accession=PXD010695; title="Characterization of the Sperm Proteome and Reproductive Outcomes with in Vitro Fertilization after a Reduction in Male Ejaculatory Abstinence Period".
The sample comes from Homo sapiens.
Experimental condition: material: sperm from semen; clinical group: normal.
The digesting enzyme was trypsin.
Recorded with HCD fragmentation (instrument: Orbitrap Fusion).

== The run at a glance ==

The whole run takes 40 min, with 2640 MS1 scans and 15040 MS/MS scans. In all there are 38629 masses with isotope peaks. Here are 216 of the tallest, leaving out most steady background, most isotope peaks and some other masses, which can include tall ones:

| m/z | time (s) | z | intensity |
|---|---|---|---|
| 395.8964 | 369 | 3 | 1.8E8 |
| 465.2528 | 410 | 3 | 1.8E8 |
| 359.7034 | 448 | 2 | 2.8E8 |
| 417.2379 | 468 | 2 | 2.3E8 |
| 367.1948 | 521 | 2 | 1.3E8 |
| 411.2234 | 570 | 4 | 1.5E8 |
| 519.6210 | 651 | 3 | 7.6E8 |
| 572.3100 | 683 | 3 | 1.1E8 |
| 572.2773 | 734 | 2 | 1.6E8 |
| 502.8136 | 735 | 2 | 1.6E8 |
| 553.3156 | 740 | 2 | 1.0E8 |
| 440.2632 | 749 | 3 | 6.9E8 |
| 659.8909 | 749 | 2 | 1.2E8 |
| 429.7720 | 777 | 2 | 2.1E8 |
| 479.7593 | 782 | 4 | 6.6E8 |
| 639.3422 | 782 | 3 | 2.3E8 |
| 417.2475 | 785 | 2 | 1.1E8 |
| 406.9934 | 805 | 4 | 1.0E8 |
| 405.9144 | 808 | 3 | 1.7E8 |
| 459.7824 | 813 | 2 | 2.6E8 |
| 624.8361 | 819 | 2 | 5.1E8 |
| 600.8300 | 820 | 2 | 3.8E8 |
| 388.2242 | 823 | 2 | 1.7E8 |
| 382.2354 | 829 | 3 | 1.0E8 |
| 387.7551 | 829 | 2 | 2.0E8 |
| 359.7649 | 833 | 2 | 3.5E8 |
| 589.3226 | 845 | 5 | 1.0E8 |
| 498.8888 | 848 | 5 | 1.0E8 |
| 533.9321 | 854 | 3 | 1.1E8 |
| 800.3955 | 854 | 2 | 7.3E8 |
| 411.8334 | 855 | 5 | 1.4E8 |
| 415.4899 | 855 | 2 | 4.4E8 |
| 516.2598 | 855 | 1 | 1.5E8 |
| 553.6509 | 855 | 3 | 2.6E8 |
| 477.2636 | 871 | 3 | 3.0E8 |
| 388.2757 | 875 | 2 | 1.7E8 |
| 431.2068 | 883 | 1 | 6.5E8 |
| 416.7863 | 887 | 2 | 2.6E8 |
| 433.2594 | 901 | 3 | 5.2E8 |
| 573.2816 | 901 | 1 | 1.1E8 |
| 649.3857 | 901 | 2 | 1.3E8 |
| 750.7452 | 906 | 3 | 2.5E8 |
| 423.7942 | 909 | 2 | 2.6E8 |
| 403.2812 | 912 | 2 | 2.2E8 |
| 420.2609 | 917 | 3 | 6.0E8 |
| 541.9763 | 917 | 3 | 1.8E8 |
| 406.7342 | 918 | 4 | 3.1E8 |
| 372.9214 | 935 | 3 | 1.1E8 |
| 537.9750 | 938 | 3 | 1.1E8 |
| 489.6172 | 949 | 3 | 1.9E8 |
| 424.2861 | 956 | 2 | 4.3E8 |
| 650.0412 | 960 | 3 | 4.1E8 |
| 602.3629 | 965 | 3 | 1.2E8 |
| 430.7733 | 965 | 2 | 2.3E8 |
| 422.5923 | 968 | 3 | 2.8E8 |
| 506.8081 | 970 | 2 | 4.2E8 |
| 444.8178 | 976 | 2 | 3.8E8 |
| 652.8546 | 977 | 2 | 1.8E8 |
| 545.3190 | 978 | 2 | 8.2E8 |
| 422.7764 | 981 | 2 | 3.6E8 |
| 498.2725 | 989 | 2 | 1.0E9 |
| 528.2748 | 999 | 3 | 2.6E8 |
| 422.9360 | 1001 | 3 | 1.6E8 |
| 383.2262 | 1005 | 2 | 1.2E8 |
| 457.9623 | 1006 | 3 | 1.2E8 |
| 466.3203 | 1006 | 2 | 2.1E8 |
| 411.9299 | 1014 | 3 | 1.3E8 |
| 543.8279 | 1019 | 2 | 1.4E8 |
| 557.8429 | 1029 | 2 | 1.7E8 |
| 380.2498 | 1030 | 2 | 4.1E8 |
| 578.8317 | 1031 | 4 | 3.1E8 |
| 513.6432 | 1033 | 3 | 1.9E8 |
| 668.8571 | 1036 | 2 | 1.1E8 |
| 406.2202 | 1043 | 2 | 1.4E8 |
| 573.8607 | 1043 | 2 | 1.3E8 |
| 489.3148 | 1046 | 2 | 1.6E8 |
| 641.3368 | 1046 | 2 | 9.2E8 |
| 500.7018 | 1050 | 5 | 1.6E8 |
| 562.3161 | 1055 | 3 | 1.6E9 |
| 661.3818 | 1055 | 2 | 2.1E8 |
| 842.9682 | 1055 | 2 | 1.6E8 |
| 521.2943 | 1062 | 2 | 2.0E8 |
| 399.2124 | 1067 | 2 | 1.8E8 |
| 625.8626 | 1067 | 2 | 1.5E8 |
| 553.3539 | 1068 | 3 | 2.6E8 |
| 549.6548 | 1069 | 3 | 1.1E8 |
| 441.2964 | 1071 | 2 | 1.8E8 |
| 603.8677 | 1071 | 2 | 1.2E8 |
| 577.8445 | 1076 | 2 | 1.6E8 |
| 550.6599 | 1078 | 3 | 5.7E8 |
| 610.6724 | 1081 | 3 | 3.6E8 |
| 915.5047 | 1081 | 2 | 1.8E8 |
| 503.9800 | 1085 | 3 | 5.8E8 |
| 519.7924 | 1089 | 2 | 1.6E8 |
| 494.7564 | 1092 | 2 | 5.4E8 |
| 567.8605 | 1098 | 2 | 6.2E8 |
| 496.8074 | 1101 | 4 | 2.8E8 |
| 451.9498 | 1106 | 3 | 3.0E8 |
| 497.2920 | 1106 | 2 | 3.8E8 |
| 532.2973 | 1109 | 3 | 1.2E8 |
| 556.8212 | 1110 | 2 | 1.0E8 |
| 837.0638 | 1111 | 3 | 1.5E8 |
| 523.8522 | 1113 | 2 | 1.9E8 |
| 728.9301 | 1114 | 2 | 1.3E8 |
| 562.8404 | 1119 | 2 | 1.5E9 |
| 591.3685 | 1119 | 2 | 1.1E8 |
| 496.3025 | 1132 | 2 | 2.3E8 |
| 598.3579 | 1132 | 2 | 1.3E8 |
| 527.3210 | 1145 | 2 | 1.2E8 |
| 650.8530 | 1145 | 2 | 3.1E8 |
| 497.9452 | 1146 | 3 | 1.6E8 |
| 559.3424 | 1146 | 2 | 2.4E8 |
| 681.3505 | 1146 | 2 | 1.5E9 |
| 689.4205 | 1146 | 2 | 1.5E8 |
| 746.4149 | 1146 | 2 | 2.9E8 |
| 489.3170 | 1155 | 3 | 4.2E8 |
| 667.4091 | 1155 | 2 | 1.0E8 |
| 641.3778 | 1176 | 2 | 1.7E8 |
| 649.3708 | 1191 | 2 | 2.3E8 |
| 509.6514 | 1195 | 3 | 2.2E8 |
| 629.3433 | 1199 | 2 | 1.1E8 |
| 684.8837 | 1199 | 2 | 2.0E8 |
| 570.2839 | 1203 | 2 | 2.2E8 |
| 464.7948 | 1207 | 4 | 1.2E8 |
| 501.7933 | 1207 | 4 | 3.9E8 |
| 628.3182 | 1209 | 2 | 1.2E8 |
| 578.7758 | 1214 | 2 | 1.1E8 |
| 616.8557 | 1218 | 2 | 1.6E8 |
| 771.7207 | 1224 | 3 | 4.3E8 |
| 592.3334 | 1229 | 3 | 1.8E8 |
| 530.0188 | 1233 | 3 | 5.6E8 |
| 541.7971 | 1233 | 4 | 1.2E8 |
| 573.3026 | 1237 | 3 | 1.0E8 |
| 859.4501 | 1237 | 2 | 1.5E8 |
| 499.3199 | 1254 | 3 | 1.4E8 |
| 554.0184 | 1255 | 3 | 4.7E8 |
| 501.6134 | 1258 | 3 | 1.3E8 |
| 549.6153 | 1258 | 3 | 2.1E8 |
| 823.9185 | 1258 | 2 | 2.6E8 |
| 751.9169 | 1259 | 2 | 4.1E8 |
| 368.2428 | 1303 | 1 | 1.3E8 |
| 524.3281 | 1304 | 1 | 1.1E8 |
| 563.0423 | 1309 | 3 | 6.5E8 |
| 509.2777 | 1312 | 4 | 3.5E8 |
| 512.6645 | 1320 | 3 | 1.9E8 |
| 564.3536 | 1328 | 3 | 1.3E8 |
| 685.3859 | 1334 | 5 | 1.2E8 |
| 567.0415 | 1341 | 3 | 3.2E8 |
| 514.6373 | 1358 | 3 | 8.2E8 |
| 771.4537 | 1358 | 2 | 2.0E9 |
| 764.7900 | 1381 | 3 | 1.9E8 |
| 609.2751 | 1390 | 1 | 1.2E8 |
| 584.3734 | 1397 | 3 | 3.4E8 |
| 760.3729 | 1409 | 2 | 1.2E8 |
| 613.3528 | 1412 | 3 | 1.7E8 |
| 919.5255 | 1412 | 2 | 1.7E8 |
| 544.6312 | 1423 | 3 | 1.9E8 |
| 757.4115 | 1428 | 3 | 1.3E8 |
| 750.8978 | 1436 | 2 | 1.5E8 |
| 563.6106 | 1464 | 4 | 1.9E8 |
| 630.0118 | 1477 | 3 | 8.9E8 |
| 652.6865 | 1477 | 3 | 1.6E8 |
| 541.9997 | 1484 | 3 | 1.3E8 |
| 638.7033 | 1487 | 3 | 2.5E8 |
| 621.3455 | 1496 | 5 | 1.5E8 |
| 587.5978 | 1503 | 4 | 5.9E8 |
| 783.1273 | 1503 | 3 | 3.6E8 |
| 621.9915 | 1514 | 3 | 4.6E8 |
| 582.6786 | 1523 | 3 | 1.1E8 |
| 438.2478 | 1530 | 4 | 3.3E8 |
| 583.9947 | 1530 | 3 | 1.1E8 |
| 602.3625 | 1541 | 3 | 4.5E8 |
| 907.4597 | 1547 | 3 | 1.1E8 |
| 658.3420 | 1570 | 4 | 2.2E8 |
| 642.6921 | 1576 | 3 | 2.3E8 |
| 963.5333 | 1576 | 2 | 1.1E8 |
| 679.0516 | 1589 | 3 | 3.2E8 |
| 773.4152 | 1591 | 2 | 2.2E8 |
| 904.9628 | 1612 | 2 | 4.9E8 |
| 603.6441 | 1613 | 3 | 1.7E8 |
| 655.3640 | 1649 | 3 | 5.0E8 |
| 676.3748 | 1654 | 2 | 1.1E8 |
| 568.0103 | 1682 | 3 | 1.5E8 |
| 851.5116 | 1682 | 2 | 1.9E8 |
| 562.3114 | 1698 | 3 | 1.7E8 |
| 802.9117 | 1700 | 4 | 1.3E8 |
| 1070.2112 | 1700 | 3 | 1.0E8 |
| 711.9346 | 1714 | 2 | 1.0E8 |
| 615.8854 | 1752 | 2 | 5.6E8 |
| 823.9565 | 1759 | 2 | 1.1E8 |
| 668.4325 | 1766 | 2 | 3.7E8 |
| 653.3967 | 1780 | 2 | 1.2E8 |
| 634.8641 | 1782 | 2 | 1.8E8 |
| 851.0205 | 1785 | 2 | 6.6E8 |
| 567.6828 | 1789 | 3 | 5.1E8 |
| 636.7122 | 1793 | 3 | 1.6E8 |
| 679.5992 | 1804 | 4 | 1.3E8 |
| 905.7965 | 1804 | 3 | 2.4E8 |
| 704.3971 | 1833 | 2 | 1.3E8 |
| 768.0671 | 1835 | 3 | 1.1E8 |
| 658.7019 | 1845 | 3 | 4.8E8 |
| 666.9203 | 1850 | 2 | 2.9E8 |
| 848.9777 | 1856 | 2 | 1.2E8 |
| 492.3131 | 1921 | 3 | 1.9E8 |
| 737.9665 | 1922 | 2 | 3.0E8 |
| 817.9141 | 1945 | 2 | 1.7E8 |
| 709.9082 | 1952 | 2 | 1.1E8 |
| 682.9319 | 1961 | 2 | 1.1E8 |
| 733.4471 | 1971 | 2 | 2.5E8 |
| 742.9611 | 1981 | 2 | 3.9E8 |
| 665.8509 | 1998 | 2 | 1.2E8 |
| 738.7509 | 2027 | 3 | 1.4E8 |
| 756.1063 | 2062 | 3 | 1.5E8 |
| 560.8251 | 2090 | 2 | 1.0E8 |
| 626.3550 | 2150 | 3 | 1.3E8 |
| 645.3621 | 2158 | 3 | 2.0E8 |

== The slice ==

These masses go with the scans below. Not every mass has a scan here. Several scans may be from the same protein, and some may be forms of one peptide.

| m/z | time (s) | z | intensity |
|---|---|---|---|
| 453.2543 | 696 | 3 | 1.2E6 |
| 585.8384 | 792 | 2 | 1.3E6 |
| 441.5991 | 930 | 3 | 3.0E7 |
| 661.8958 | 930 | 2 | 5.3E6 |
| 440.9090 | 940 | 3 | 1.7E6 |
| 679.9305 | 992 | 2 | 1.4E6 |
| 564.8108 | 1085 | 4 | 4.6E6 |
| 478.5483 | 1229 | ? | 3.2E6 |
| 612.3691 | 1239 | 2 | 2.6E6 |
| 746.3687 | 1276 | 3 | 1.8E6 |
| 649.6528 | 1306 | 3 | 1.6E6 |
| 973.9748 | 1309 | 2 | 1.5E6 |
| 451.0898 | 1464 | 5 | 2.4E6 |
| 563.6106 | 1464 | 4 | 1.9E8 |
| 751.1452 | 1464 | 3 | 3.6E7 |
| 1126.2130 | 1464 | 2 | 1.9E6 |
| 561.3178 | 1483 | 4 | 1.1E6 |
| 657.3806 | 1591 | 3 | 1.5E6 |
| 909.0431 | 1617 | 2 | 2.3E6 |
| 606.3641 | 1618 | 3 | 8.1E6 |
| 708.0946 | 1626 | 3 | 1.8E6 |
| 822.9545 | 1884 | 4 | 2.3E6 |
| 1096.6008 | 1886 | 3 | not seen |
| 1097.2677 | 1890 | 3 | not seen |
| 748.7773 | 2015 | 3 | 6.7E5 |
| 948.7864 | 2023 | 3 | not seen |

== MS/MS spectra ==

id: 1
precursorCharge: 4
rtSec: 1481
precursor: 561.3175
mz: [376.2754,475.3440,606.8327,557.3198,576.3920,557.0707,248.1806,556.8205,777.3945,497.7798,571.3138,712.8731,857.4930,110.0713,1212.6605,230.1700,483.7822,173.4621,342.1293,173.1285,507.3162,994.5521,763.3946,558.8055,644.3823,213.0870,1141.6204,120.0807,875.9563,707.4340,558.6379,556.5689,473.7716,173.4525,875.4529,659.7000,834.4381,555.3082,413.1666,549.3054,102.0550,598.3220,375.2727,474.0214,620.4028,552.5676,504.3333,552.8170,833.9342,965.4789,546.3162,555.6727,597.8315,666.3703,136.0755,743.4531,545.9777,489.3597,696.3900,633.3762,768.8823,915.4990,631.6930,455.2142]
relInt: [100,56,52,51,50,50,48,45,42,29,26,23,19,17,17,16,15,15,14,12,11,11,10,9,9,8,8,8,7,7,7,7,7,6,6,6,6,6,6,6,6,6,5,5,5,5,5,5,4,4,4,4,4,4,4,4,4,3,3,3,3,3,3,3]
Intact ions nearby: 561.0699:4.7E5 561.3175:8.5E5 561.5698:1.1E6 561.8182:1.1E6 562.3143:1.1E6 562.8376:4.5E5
Peptide: (tmt)-VSLDVNHFAPDELTVK(tmt) [99%]
Assigned peaks:
m/z 376.2754: y1
m/z 475.3440: y2
m/z 576.3920: y3
m/z 644.3823: b4
m/z 743.4531: b5
m/z 857.4930: b6
m/z 994.5521: b7
m/z 497.7798: b7²⁺
m/z 1141.6204: b8
m/z 571.3138: b8²⁺
m/z 1212.6605: b9
m/z 606.8327: b9²⁺
m/z 712.8731: b11²⁺
m/z 777.3945: b12²⁺
m/z 833.9342: b13²⁺
m/z 597.8315: b9-H2O²⁺
m/z 598.3220: b9-NH3²⁺
m/z 768.8823: b12-NH3²⁺
m/z 875.4529: b14-H2O²⁺
m/z 556.8205: prec-H2O⁴⁺
m/z 213.0870: int(PD)
m/z 342.1293: int(PDE)
m/z 413.1666: int(APDE)
m/z 455.2142: int(PDEL)
m/z 102.0550: imm(E)
m/z 110.0713: imm(H)
m/z 120.0807: imm(F)
m/z 230.1700: tag ion
m/z 557.0707: prec-H2O⁴⁺ M+1
m/z 557.3198: prec-H2O⁴⁺ M+2
m/z 834.4381: b13²⁺ M+1
m/z 875.9563: b14-H2O²⁺ M+1

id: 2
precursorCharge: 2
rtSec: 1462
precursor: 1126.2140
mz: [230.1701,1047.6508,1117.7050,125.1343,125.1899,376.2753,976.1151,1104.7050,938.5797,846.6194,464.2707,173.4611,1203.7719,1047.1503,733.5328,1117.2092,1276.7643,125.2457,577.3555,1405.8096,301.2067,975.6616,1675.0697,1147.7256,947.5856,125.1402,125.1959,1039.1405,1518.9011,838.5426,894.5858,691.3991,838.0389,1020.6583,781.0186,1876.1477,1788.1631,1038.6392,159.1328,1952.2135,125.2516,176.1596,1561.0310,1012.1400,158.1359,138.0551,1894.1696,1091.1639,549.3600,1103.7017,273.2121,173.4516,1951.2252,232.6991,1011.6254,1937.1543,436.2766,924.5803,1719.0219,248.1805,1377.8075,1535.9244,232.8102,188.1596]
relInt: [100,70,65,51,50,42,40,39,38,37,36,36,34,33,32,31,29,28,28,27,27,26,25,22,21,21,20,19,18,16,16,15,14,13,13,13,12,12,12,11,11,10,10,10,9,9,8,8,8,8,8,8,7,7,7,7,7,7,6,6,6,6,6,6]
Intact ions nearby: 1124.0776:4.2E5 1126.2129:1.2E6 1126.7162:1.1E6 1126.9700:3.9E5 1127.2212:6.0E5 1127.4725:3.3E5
Peptide: (tmt)-AYINK(tmt)VEELK(tmt)K(tmt) [99%]
Assigned peaks:
m/z 376.2753: y1
m/z 733.5328: y2
m/z 846.6194: y3
m/z 975.6616: y4
m/z 1104.7050: y5
m/z 1203.7719: y6
m/z 1561.0310: y7
m/z 781.0186: y7²⁺
m/z 1675.0697: y8
m/z 838.0389: y8²⁺
m/z 1788.1631: y9
m/z 894.5858: y9²⁺
m/z 1951.2252: y10
m/z 976.1151: y10²⁺
m/z 301.2067: b1
m/z 464.2707: b2
m/z 577.3555: b3
m/z 691.3991: b4
m/z 1147.7256: b6
m/z 1276.7643: b7
m/z 1405.8096: b8
m/z 1518.9011: b9
m/z 1876.1477: b10
m/z 938.5797: b10²⁺
m/z 273.2121: a1
m/z 436.2766: a2
m/z 549.3600: a3
m/z 1377.8075: a8
m/z 1117.2092: prec-H2O²⁺
m/z 1117.7050: prec-NH3²⁺
m/z 230.1701: tag ion
m/z 838.5426: y8²⁺ M+1
m/z 1952.2135: y10 M+1

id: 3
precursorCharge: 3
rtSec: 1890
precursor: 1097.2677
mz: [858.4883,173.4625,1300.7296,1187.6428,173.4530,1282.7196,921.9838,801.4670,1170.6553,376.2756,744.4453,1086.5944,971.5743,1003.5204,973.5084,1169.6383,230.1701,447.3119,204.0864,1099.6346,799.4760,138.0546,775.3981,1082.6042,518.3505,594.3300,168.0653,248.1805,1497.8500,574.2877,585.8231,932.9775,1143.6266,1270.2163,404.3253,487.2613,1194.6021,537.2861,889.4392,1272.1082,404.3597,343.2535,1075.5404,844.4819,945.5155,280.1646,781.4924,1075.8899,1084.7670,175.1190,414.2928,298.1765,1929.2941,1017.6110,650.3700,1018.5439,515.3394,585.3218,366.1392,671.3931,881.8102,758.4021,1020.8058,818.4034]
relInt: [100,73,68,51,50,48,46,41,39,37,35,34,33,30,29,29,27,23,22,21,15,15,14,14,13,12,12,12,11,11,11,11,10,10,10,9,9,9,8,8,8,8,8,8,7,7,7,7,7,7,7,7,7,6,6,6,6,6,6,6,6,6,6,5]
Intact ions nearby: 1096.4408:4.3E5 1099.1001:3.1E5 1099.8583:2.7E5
Peptide: (tmt)-LATQSNEITIPVTFESRAQLGGPEAAK(tmt) via the M+3 peak [90%]
Assigned peaks:
m/z 376.2756: y1
m/z 447.3119: y2
m/z 518.3505: y3
m/z 744.4453: y5
m/z 801.4670: y6
m/z 858.4883: y7
m/z 971.5743: y8
m/z 1099.6346: y9
m/z 1170.6553: y10
m/z 945.5155: y16²⁺
m/z 343.2535: b1
m/z 414.2928: b2
m/z 515.3394: b3
m/z 844.4819: b6
m/z 973.5084: b7
m/z 1086.5944: b8
m/z 1187.6428: b9
m/z 1300.7296: b10
m/z 1082.6042: y9-NH3
m/z 1169.6383: b9-H2O
m/z 1282.7196: b10-H2O
m/z 280.1646: int(PVT-H2O)
m/z 298.1765: int(PVT)
m/z 574.2877: int(PVTFE)
m/z 230.1701: tag ion

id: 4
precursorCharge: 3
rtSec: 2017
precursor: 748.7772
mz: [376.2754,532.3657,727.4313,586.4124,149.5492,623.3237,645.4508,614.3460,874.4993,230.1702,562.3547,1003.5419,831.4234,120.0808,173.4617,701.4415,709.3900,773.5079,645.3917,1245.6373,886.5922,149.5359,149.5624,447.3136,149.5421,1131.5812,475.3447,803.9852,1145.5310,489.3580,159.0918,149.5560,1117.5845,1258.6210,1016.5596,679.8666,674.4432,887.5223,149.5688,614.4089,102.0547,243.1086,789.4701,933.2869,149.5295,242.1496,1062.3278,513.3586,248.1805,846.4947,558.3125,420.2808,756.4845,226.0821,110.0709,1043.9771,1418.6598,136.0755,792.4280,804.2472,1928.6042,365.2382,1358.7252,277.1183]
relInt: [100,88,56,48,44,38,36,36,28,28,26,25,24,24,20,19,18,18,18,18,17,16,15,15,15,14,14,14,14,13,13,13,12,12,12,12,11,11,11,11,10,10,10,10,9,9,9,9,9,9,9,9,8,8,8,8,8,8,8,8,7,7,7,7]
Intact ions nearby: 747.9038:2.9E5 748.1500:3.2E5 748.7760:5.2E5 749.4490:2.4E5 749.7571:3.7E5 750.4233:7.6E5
Peptide: (tmt)-NNGVLFENQLLQIGVK(tmt) [99%]
Assigned peaks:
m/z 376.2754: y1
m/z 475.3447: y2
m/z 532.3657: y3
m/z 645.4508: y4
m/z 773.5079: y5
m/z 886.5922: y6
m/z 614.3460: b4
m/z 727.4313: b5
m/z 874.4993: b6
m/z 1003.5419: b7
m/z 1117.5845: b8
m/z 1245.6373: b9
m/z 1358.7252: b10
m/z 756.4845: y5-NH3
m/z 242.1496: int(QL)
m/z 243.1086: int(NQ)
m/z 277.1183: int(FE)
m/z 102.0547: imm(E)
m/z 120.0808: imm(F)
m/z 230.1702: tag ion

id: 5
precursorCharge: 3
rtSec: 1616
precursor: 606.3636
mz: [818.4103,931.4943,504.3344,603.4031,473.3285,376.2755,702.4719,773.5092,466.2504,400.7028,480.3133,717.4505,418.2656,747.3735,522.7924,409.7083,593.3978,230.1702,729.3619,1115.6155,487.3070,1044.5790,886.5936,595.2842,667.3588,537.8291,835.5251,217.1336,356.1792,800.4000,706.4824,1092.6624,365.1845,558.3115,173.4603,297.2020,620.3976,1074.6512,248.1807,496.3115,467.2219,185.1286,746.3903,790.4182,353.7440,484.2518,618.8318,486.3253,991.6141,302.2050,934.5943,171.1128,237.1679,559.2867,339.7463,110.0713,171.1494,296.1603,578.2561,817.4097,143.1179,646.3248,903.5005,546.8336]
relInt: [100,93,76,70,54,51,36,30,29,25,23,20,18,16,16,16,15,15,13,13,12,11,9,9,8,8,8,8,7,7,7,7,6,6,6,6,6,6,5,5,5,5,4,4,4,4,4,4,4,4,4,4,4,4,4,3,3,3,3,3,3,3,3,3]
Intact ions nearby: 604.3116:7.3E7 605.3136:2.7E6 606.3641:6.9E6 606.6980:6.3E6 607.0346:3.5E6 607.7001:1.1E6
Peptide: (tmt)-AEESTAIIAVVQK(tmt) [99%]
Assigned peaks:
m/z 376.2755: y1
m/z 504.3344: y2
m/z 603.4031: y3
m/z 302.2050: y3²⁺
m/z 702.4719: y4
m/z 773.5092: y5
m/z 886.5936: y6
m/z 646.3248: b4
m/z 747.3735: b5
m/z 818.4103: b6
m/z 931.4943: b7
m/z 1044.5790: b8
m/z 1115.6155: b9
m/z 486.3253: y2-H2O
m/z 487.3070: y2-NH3
m/z 729.3619: b5-H2O
m/z 800.4000: b6-H2O
m/z 790.4182: a6
m/z 903.5005: a7
m/z 143.1179: int(AV-CO)
m/z 171.1128: int(AV)
m/z 185.1286: int(AI)
m/z 230.1702: tag ion

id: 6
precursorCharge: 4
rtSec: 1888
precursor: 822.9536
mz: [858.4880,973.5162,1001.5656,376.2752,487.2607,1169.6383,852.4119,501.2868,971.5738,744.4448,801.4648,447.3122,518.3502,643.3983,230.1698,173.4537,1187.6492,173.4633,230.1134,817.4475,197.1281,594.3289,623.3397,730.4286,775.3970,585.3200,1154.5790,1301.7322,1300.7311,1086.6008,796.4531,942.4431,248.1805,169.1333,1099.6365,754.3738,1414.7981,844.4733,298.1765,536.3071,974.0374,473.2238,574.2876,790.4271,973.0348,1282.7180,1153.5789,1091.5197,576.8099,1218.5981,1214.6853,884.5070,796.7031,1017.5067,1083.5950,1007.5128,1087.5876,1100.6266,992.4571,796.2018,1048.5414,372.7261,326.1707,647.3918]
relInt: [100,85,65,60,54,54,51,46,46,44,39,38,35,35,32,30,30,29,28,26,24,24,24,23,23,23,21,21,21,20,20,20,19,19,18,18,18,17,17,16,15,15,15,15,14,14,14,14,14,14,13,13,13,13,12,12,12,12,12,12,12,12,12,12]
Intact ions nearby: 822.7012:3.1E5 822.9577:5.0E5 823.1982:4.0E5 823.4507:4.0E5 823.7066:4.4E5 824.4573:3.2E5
Peptide: (tmt)-LATQSNEITIPVTFESRAQ(deam)LGGPEAAK(tmt) via the M+1 peak [80%]; (tmt)-LATQSNEITIPVTFESRAQLGGPEAAK(tmt) via the M+2 peak [10%]
Assigned peaks, taking the likeliest candidate:
m/z 376.2752: y1
m/z 447.3122: y2
m/z 518.3502: y3
m/z 647.3918: y4
m/z 744.4448: y5
m/z 372.7261: y5²⁺
m/z 801.4648: y6
m/z 858.4880: y7
m/z 971.5738: y8
m/z 1414.7981: y12
m/z 643.3983: b4
m/z 730.4286: b5
m/z 844.4733: b6
m/z 973.5162: b7
m/z 1086.6008: b8
m/z 1187.6492: b9
m/z 1300.7311: b10
m/z 1083.5950: y9-NH3
m/z 1169.6383: b9-H2O
m/z 1282.7180: b10-H2O
m/z 169.1333: int(PV-CO)
m/z 197.1281: int(PV)
m/z 230.1134: int(TQ)
m/z 298.1765: int(PVT)
m/z 574.2876: int(PVTFE)
m/z 230.1698: tag ion
m/z 1301.7322: b10 M+1

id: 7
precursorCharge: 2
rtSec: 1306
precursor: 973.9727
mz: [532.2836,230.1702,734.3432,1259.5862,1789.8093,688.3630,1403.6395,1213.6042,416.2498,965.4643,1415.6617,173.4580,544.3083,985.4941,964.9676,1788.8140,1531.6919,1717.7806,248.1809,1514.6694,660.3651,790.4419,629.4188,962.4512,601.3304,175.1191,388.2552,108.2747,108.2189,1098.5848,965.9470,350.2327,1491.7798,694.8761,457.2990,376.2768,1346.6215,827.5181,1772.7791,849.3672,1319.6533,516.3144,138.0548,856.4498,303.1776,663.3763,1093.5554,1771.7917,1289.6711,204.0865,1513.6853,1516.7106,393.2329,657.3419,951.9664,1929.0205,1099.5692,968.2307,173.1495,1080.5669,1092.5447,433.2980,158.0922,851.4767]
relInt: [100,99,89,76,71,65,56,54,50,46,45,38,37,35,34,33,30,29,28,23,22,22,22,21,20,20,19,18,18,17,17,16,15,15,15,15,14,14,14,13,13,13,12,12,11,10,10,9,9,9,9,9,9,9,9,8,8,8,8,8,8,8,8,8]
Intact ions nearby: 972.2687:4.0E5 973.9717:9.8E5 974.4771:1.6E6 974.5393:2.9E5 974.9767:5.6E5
Peptide: (tmt)-WQGSPAELDSDTQGAR [99%]
Assigned peaks:
m/z 175.1191: y1
m/z 303.1776: y3
m/z 532.2836: y5
m/z 734.3432: y7
m/z 849.3672: y8
m/z 962.4512: y9
m/z 1259.5862: y12
m/z 1346.6215: y13
m/z 1403.6395: y14
m/z 1531.6919: y15
m/z 416.2498: b1
m/z 544.3083: b2
m/z 601.3304: b3
m/z 688.3630: b4
m/z 856.4498: b6
m/z 985.4941: b7
m/z 1098.5848: b8
m/z 1213.6042: b9
m/z 1415.6617: b11
m/z 1516.7106: b12
m/z 158.0922: y1-NH3
m/z 1513.6853: y15-H2O
m/z 1514.6694: y15-NH3
m/z 1080.5669: b8-H2O
m/z 388.2552: a1
m/z 516.3144: a2
m/z 660.3651: a4
m/z 964.9676: prec-H2O²⁺
m/z 965.4643: prec-NH3²⁺
m/z 230.1702: tag ion

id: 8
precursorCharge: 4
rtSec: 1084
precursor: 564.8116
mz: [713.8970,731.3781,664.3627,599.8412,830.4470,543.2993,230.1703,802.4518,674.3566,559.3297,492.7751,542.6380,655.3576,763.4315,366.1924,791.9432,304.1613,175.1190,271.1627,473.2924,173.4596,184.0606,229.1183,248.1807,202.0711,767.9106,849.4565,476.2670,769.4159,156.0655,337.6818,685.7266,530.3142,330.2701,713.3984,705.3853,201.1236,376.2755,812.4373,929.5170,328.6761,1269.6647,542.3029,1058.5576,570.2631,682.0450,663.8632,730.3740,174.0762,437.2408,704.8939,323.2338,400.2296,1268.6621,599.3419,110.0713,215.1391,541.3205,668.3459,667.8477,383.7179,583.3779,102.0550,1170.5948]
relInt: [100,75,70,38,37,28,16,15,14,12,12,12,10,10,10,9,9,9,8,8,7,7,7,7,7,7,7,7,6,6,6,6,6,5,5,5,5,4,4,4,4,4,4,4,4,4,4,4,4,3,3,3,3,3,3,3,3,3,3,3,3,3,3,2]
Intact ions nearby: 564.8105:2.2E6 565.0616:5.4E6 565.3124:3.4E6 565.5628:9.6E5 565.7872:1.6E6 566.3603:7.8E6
Peptide: (tmt)-TK(succ)DGVVEITGK(tmt)HEER [90%]
Assigned peaks:
m/z 175.1190: y1
m/z 304.1613: y2
m/z 570.2631: y4
m/z 492.7751: y6²⁺
m/z 543.2993: y7²⁺
m/z 599.8412: y8²⁺
m/z 400.2296: y8³⁺
m/z 664.3627: y9²⁺
m/z 713.8970: y10²⁺
m/z 476.2670: y10³⁺
m/z 763.4315: y11²⁺
m/z 791.9432: y12²⁺
m/z 849.4565: y13²⁺
m/z 559.3297: b2
m/z 674.3566: b3
m/z 337.6818: b3²⁺
m/z 731.3781: b4
m/z 366.1924: b4²⁺
m/z 830.4470: b5
m/z 929.5170: b6
m/z 1058.5576: b7
m/z 655.3576: y9-H2O²⁺
m/z 704.8939: y10-H2O²⁺
m/z 705.3853: y10-NH3²⁺
m/z 541.3205: b2-H2O
m/z 542.3029: b2-NH3
m/z 271.1627: b2-H2O²⁺
m/z 328.6761: b3-H2O²⁺
m/z 812.4373: b5-H2O
m/z 802.4518: a5
m/z 201.1236: int(VE-CO)
m/z 215.1391: int(IT)
m/z 229.1183: int(VE)
m/z 102.0550: imm(E)
m/z 110.0713: imm(H)
m/z 230.1703: tag ion

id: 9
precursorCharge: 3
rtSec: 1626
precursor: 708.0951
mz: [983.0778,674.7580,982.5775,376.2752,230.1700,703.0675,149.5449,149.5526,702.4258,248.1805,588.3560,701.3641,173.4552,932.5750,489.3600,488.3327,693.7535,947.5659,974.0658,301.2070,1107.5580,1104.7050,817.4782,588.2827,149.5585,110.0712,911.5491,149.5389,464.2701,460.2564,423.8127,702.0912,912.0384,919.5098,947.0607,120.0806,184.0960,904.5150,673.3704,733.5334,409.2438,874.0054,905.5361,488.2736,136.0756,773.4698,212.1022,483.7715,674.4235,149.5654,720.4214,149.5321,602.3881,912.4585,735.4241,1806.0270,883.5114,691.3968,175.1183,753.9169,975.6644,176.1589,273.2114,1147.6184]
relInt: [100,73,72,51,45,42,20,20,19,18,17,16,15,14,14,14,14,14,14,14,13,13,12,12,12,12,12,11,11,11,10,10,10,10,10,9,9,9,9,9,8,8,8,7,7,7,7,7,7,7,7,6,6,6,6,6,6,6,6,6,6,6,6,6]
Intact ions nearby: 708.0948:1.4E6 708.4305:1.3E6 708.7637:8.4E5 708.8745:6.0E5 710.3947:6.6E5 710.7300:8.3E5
Against scan 2, this peptide measures about 129.15 Da lighter. Recurring here: scan 2's b1, b2, b4, y1, y2, y4 and y5. Shifted by that mass, divided by the ion's charge: scan 2's b7 to 1147.6184, b10²⁺ to 874.0054, y8²⁺ to 773.4698.
Peptide: (tmt)-AYINK(succ)VEELK(tmt)K(tmt) [90%]
Assigned peaks:
m/z 376.2752: y1
m/z 733.5334: y2
m/z 423.8127: y3²⁺
m/z 975.6644: y4
m/z 488.3327: y4²⁺
m/z 1104.7050: y5
m/z 602.3881: y6²⁺
m/z 773.4698: y8²⁺
m/z 301.2070: b1
m/z 464.2701: b2
m/z 691.3968: b4
m/z 919.5098: b5
m/z 460.2564: b5²⁺
m/z 1147.6184: b7
m/z 874.0054: b10²⁺
m/z 273.2114: a1
m/z 702.0912: prec-H2O³⁺
m/z 702.4258: prec-NH3³⁺
m/z 136.0756: imm(Y)
m/z 230.1700: tag ion

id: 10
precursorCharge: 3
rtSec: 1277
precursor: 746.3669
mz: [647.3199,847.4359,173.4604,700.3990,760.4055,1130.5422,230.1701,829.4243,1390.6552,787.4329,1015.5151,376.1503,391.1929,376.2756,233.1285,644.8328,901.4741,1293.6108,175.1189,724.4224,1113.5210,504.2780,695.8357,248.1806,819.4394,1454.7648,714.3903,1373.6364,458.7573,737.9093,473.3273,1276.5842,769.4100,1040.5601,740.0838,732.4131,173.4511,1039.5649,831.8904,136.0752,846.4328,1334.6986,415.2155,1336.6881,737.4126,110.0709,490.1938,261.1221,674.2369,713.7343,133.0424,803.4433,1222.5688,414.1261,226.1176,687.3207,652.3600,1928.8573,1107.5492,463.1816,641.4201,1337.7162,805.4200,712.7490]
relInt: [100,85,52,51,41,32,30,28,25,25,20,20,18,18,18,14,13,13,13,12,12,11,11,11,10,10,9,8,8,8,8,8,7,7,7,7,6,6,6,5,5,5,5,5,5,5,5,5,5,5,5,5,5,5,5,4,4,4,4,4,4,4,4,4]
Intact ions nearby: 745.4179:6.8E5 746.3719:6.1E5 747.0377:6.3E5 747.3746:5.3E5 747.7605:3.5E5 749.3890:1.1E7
Peptide: (tmt)-ASSGDISPYDNNSPVLSER [99%]
Assigned peaks:
m/z 175.1189: y1
m/z 391.1929: y3
m/z 504.2780: y4
m/z 700.3990: y6
m/z 787.4329: y7
m/z 901.4741: y8
m/z 1015.5151: y9
m/z 1130.5422: y10
m/z 1293.6108: y11
m/z 1390.6552: y12
m/z 695.8357: y12²⁺
m/z 647.3199: b5
m/z 760.4055: b6
m/z 847.4359: b7
m/z 1107.5492: b9
m/z 1222.5688: b10
m/z 1113.5210: y10-NH3
m/z 1276.5842: y11-NH3
m/z 1373.6364: y12-NH3
m/z 687.3207: y12-NH3²⁺
m/z 829.4243: b7-H2O
m/z 732.4131: a6
m/z 819.4394: a7
m/z 233.1285: int(PY-CO)
m/z 261.1221: int(PY)
m/z 376.1503: int(PYD)
m/z 463.1816: int(SPYD)
m/z 490.1938: int(PYDN)
m/z 136.0752: imm(Y)
m/z 230.1701: tag ion

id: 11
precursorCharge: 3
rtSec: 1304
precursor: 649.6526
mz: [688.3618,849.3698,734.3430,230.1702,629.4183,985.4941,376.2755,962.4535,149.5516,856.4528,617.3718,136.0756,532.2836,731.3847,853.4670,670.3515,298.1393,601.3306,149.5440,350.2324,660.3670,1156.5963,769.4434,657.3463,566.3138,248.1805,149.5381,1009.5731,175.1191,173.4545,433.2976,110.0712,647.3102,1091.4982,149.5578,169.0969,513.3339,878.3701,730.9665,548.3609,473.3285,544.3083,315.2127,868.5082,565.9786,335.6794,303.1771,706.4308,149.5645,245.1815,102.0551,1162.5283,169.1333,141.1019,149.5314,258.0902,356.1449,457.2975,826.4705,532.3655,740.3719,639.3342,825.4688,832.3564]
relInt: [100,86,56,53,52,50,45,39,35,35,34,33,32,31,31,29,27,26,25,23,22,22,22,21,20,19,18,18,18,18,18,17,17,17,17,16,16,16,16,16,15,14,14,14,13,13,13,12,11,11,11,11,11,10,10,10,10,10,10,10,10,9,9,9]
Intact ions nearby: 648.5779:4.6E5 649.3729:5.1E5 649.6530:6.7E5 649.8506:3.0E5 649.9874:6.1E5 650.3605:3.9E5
The same neutral mass as scan 7, in a different charge state and at about the same time. Shared peaks include scan 7's b6, b7, y1, y3, y5, y7, y8 and y9.
Peptide: (tmt)-WQGSPAELDSDTQGAR [99%]
Assigned peaks:
m/z 175.1191: y1
m/z 303.1771: y3
m/z 532.2836: y5
m/z 647.3102: y6
m/z 734.3430: y7
m/z 849.3698: y8
m/z 962.4535: y9
m/z 1091.4982: y10
m/z 1162.5283: y11
m/z 544.3083: b2
m/z 601.3306: b3
m/z 688.3618: b4
m/z 856.4528: b6
m/z 985.4941: b7
m/z 670.3515: b4-H2O
m/z 660.3670: a4
m/z 298.1393: int(PAE)
m/z 102.0551: imm(E)
m/z 230.1702: tag ion

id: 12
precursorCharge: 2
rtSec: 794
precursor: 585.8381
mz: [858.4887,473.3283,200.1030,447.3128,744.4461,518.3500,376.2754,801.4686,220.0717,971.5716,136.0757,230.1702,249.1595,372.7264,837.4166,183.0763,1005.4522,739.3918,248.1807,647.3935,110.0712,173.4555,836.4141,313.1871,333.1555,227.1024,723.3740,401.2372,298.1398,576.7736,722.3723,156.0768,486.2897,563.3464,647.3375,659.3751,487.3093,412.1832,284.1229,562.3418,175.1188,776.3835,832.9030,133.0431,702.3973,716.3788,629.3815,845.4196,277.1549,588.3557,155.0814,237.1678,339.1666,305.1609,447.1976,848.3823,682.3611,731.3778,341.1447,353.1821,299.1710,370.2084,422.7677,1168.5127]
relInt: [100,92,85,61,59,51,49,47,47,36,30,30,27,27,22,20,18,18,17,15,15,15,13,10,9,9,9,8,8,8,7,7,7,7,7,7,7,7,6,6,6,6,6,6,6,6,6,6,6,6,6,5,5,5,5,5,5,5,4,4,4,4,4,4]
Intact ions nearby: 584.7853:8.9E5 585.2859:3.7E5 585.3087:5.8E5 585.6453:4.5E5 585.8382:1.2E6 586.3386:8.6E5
Peptide: AQLGGPEAAK(tmt) [99%]
Assigned peaks:
m/z 376.2754: y1
m/z 447.3128: y2
m/z 518.3500: y3
m/z 647.3935: y4
m/z 744.4461: y5
m/z 372.7264: y5²⁺
m/z 801.4686: y6
m/z 401.2372: y6²⁺
m/z 858.4887: y7
m/z 971.5716: y8
m/z 486.2897: y8²⁺
m/z 200.1030: b2
m/z 313.1871: b3
m/z 370.2084: b4
m/z 629.3815: y4-H2O
m/z 183.0763: b2-NH3
m/z 353.1821: b4-NH3
m/z 155.0814: int(GP)
m/z 227.1024: int(PE)
m/z 284.1229: int(GPE)
m/z 298.1398: int(PEA)
m/z 299.1710: int(QLG)
m/z 341.1447: int(GGPE)
m/z 230.1702: tag ion

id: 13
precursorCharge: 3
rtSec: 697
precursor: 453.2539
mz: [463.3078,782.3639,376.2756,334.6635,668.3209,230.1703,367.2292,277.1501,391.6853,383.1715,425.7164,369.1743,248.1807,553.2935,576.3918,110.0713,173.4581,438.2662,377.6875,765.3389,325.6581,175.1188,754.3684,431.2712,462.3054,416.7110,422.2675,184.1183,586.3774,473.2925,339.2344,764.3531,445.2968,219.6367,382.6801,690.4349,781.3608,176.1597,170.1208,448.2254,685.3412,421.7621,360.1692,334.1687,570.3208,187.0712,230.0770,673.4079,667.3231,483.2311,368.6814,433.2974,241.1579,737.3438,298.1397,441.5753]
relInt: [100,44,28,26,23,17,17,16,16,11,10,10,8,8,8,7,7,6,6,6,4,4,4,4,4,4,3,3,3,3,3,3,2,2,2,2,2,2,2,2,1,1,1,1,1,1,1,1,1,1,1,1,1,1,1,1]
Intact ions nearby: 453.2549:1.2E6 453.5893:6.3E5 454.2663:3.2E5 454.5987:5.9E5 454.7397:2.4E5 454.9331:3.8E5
Peptide: (tmt)-HADDNISK(tmt) [99%]
Assigned peaks:
m/z 376.2756: y1
m/z 463.3078: y2
m/z 576.3918: y3
m/z 690.4349: y4
m/z 367.2292: b1
m/z 184.1183: b1²⁺
m/z 438.2662: b2
m/z 219.6367: b2²⁺
m/z 553.2935: b3
m/z 277.1501: b3²⁺
m/z 668.3209: b4
m/z 334.6635: b4²⁺
m/z 782.3639: b5
m/z 391.6853: b5²⁺
m/z 448.2254: b6²⁺
m/z 445.2968: y2-H2O
m/z 673.4079: y4-NH3
m/z 325.6581: b4-H2O²⁺
m/z 764.3531: b5-H2O
m/z 765.3389: b5-NH3
m/z 382.6801: b5-H2O²⁺
m/z 383.1715: b5-NH3²⁺
m/z 483.2311: b7-NH3²⁺
m/z 339.2344: a1
m/z 754.3684: a5
m/z 187.0712: int(AD)
m/z 230.0770: int(DN)
m/z 110.0713: imm(H)
m/z 230.1703: tag ion

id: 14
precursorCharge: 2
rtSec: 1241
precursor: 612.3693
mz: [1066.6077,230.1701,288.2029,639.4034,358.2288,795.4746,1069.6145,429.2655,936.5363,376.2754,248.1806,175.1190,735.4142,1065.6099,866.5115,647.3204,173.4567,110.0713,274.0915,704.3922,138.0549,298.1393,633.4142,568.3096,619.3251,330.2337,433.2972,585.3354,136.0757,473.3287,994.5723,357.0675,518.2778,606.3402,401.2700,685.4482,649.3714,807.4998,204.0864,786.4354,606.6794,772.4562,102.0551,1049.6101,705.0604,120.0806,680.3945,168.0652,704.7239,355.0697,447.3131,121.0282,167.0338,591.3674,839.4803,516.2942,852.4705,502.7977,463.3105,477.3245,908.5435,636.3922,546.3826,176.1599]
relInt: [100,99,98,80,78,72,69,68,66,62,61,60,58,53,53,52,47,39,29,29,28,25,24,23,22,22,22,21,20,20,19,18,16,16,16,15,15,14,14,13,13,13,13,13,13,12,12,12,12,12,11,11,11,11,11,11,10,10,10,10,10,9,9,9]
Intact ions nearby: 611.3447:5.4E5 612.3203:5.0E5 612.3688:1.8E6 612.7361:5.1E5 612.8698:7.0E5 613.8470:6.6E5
Peptide: (tmt)-QAPIPAELR [99%]
Assigned peaks:
m/z 175.1190: y1
m/z 288.2029: y2
m/z 585.3354: y5
m/z 795.4746: y7
m/z 866.5115: y8
m/z 358.2288: b1
m/z 429.2655: b2
m/z 639.4034: b4
m/z 807.4998: b6
m/z 936.5363: b7
m/z 1049.6101: b8
m/z 568.3096: y5-NH3
m/z 330.2337: a1
m/z 401.2700: a2
m/z 908.5435: a7
m/z 298.1393: int(PAE)
m/z 102.0551: imm(E)
m/z 230.1701: tag ion

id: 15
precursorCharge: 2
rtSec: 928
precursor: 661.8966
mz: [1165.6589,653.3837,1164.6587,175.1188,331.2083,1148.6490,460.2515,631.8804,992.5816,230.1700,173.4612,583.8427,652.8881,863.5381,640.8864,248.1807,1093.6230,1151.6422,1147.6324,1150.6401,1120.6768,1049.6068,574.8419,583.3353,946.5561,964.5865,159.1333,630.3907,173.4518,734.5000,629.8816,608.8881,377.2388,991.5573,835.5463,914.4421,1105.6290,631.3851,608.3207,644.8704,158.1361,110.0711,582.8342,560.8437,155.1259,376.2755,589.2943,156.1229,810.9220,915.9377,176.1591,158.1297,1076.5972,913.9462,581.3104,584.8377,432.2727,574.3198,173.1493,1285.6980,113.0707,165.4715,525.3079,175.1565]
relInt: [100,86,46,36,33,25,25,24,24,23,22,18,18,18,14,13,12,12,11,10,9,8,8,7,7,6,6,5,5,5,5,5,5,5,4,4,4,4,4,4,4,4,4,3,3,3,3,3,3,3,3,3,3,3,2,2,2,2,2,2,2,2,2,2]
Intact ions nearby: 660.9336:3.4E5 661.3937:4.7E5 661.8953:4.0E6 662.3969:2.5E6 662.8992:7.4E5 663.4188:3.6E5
Peptide: (tmt)-FK(tmt)EEGVR [99%]
Assigned peaks:
m/z 175.1188: y1
m/z 331.2083: y3
m/z 460.2515: y4
m/z 589.2943: y5
m/z 946.5561: y6
m/z 377.2388: b1
m/z 734.5000: b2
m/z 863.5381: b3
m/z 992.5816: b4
m/z 1049.6068: b5
m/z 525.3079: b5²⁺
m/z 574.8419: b6²⁺
m/z 835.5463: a3
m/z 964.5865: a4
m/z 652.8881: prec-H2O²⁺
m/z 653.3837: prec-NH3²⁺
m/z 230.1700: tag ion

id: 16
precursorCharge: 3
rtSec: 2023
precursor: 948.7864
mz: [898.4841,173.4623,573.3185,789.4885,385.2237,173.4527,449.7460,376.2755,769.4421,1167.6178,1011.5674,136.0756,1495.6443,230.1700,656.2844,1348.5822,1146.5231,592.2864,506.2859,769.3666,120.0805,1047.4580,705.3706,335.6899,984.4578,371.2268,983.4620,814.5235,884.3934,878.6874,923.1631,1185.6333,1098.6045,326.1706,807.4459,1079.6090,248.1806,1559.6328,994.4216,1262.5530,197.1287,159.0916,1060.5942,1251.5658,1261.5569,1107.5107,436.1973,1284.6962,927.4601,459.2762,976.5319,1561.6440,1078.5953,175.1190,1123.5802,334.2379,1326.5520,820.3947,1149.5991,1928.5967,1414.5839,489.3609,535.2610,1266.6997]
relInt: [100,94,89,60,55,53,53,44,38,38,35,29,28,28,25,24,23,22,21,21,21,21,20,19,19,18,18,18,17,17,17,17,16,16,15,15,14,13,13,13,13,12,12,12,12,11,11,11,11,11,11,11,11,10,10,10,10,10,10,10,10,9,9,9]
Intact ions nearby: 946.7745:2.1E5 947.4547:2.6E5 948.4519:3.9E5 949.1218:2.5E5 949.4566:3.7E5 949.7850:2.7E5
Peptide: (tmt)-TQNPVEISSVFSDYYDLGYNM(ox)R via the M+1 peak [99%]
Assigned peaks:
m/z 175.1190: y1
m/z 436.1973: y3
m/z 656.2844: y5
m/z 769.3666: y6
m/z 884.3934: y7
m/z 1047.4580: y8
m/z 459.2762: b2
m/z 573.3185: b3
m/z 769.4421: b5
m/z 898.4841: b6
m/z 1011.5674: b7
m/z 1098.6045: b8
m/z 1185.6333: b9
m/z 1284.6962: b10
m/z 535.2610: y4-CH4SO
m/z 592.2864: y5-CH4SO
m/z 705.3706: y6-CH4SO
m/z 820.3947: y7-CH4SO
m/z 983.4620: y8-CH4SO
m/z 1146.5231: y9-CH4SO
m/z 1261.5569: y10-CH4SO
m/z 1348.5822: y11-CH4SO
m/z 1495.6443: y12-CH4SO
m/z 1167.6178: b9-H2O
m/z 1266.6997: b10-H2O
m/z 326.1706: int(PVE)
m/z 120.0805: imm(F)
m/z 136.0756: imm(Y)
m/z 230.1700: tag ion
m/z 984.4578: y8-CH4SO M+1
m/z 1262.5530: y10-CH4SO M+1

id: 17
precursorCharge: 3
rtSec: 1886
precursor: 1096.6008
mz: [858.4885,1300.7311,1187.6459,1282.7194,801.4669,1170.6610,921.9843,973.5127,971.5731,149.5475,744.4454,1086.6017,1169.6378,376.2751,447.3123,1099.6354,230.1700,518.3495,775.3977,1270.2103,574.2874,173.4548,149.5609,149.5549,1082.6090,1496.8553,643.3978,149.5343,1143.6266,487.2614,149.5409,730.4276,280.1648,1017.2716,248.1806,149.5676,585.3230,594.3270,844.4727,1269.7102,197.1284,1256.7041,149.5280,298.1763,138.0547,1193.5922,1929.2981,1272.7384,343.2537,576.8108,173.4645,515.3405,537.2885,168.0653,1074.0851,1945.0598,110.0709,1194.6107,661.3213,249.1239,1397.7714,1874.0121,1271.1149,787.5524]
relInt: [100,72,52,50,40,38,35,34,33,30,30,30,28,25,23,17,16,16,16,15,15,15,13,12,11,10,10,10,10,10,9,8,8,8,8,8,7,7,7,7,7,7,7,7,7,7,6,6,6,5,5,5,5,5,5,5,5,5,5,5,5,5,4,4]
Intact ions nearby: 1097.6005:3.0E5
Peptide: (tmt)-LATQSNEITIPVTFESRAQLGGPEAAK(tmt) via the M+1 peak [80%]; (tmt)-LATQSNEITIPVTFESRAQ(deam)LGGPEAAK(tmt) [10%]
Assigned peaks, taking the likeliest candidate:
m/z 376.2751: y1
m/z 447.3123: y2
m/z 518.3495: y3
m/z 744.4454: y5
m/z 801.4669: y6
m/z 858.4885: y7
m/z 971.5731: y8
m/z 1099.6354: y9
m/z 1170.6610: y10
m/z 343.2537: b1
m/z 515.3405: b3
m/z 643.3978: b4
m/z 730.4276: b5
m/z 844.4727: b6
m/z 973.5127: b7
m/z 1086.6017: b8
m/z 1187.6459: b9
m/z 1300.7311: b10
m/z 1397.7714: b11
m/z 1496.8553: b12
m/z 1874.0121: b15
m/z 1082.6090: y9-NH3
m/z 1169.6378: b9-H2O
m/z 1282.7194: b10-H2O
m/z 1272.7384: a10
m/z 197.1284: int(PV)
m/z 249.1239: int(TF)
m/z 280.1648: int(PVT-H2O)
m/z 298.1763: int(PVT)
m/z 574.2874: int(PVTFE)
m/z 661.3213: int(PVTFES)
m/z 230.1700: tag ion

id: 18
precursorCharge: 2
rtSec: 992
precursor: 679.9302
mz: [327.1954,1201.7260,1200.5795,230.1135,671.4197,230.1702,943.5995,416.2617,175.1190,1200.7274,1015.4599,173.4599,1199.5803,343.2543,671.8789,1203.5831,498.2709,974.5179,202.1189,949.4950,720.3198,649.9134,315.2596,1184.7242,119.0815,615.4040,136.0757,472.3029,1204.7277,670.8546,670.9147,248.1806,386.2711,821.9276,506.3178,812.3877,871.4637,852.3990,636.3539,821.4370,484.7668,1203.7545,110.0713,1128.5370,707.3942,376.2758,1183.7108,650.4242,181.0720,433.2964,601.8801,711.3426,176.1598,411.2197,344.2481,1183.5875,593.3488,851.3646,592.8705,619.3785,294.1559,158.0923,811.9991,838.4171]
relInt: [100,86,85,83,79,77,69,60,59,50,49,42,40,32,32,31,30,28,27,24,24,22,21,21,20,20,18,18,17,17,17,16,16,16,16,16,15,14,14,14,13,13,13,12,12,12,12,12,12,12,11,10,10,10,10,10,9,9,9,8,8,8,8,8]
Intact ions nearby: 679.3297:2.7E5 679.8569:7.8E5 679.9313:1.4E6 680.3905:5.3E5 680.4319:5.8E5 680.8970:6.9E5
Peptide: not identified

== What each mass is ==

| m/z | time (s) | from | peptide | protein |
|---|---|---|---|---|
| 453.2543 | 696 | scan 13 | (tmt)-HADDNISK(tmt) | ARHGAP6 |
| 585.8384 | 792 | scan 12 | AQLGGPEAAK(tmt) | HSPB1 |
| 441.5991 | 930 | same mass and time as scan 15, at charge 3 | (tmt)-FK(tmt)EEGVR | IARS1 |
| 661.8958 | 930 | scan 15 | (tmt)-FK(tmt)EEGVR | IARS1 |
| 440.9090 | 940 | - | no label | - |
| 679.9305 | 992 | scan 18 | no label | - |
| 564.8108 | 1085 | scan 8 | (tmt)-TK(succ)DGVVEITGK(tmt)HEER | HSPB1 |
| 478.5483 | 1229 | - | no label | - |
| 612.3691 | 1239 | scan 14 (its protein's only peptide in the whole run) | (tmt)-QAPIPAELR | CLIC3 (rests on one peptide) |
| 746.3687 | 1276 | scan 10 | (tmt)-ASSGDISPYDNNSPVLSER | ARHGAP6 |
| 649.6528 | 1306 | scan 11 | (tmt)-WQGSPAELDSDTQGAR | ARHGAP6 |
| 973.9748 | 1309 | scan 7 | (tmt)-WQGSPAELDSDTQGAR | ARHGAP6 |
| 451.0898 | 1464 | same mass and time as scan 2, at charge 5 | (tmt)-AYINK(tmt)VEELK(tmt)K(tmt) | DBI |
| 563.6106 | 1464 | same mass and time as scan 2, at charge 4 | (tmt)-AYINK(tmt)VEELK(tmt)K(tmt) | DBI |
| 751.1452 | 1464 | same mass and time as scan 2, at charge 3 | (tmt)-AYINK(tmt)VEELK(tmt)K(tmt) | DBI |
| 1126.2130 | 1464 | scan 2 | (tmt)-AYINK(tmt)VEELK(tmt)K(tmt) | DBI |
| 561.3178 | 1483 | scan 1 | (tmt)-VSLDVNHFAPDELTVK(tmt) | HSPB1 |
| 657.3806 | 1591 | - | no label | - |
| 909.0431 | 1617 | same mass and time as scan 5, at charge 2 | (tmt)-AEESTAIIAVVQK(tmt) | ARHGAP6 |
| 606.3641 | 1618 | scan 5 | (tmt)-AEESTAIIAVVQK(tmt) | ARHGAP6 |
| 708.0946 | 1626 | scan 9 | (tmt)-AYINK(succ)VEELK(tmt)K(tmt) | DBI |
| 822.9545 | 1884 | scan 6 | (tmt)-LATQSNEITIPVTFESRAQ(deam)LGGPEAAK(tmt) via the M+1 peak (uncertain) | HSPB1 |
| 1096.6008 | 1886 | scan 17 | (tmt)-LATQSNEITIPVTFESRAQLGGPEAAK(tmt) via the M+1 peak (uncertain) | HSPB1 |
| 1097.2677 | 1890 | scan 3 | (tmt)-LATQSNEITIPVTFESRAQLGGPEAAK(tmt) via the M+3 peak | HSPB1 |
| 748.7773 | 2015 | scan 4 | (tmt)-NNGVLFENQLLQIGVK(tmt) | AP2A1 |
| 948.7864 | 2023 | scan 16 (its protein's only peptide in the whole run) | (tmt)-TQNPVEISSVFSDYYDLGYNM(ox)R via the M+1 peak | CIMIP4 (rests on one peptide) |

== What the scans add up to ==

- Scans 1, 3, 6, 8, 12 and 17: 4 peptides of Heat shock protein beta-1 (HSPB1, P04792). These scans cover residues 97-127 and 172-198 of its 205 residues.
- Scans 5, 7, 10, 11 and 13: 4 peptides of Rho GTPase-activating protein 6 (ARHGAP6, O43182). These scans cover residues 532-539, 581-593, 661-679 and 783-798 of its 974 residues.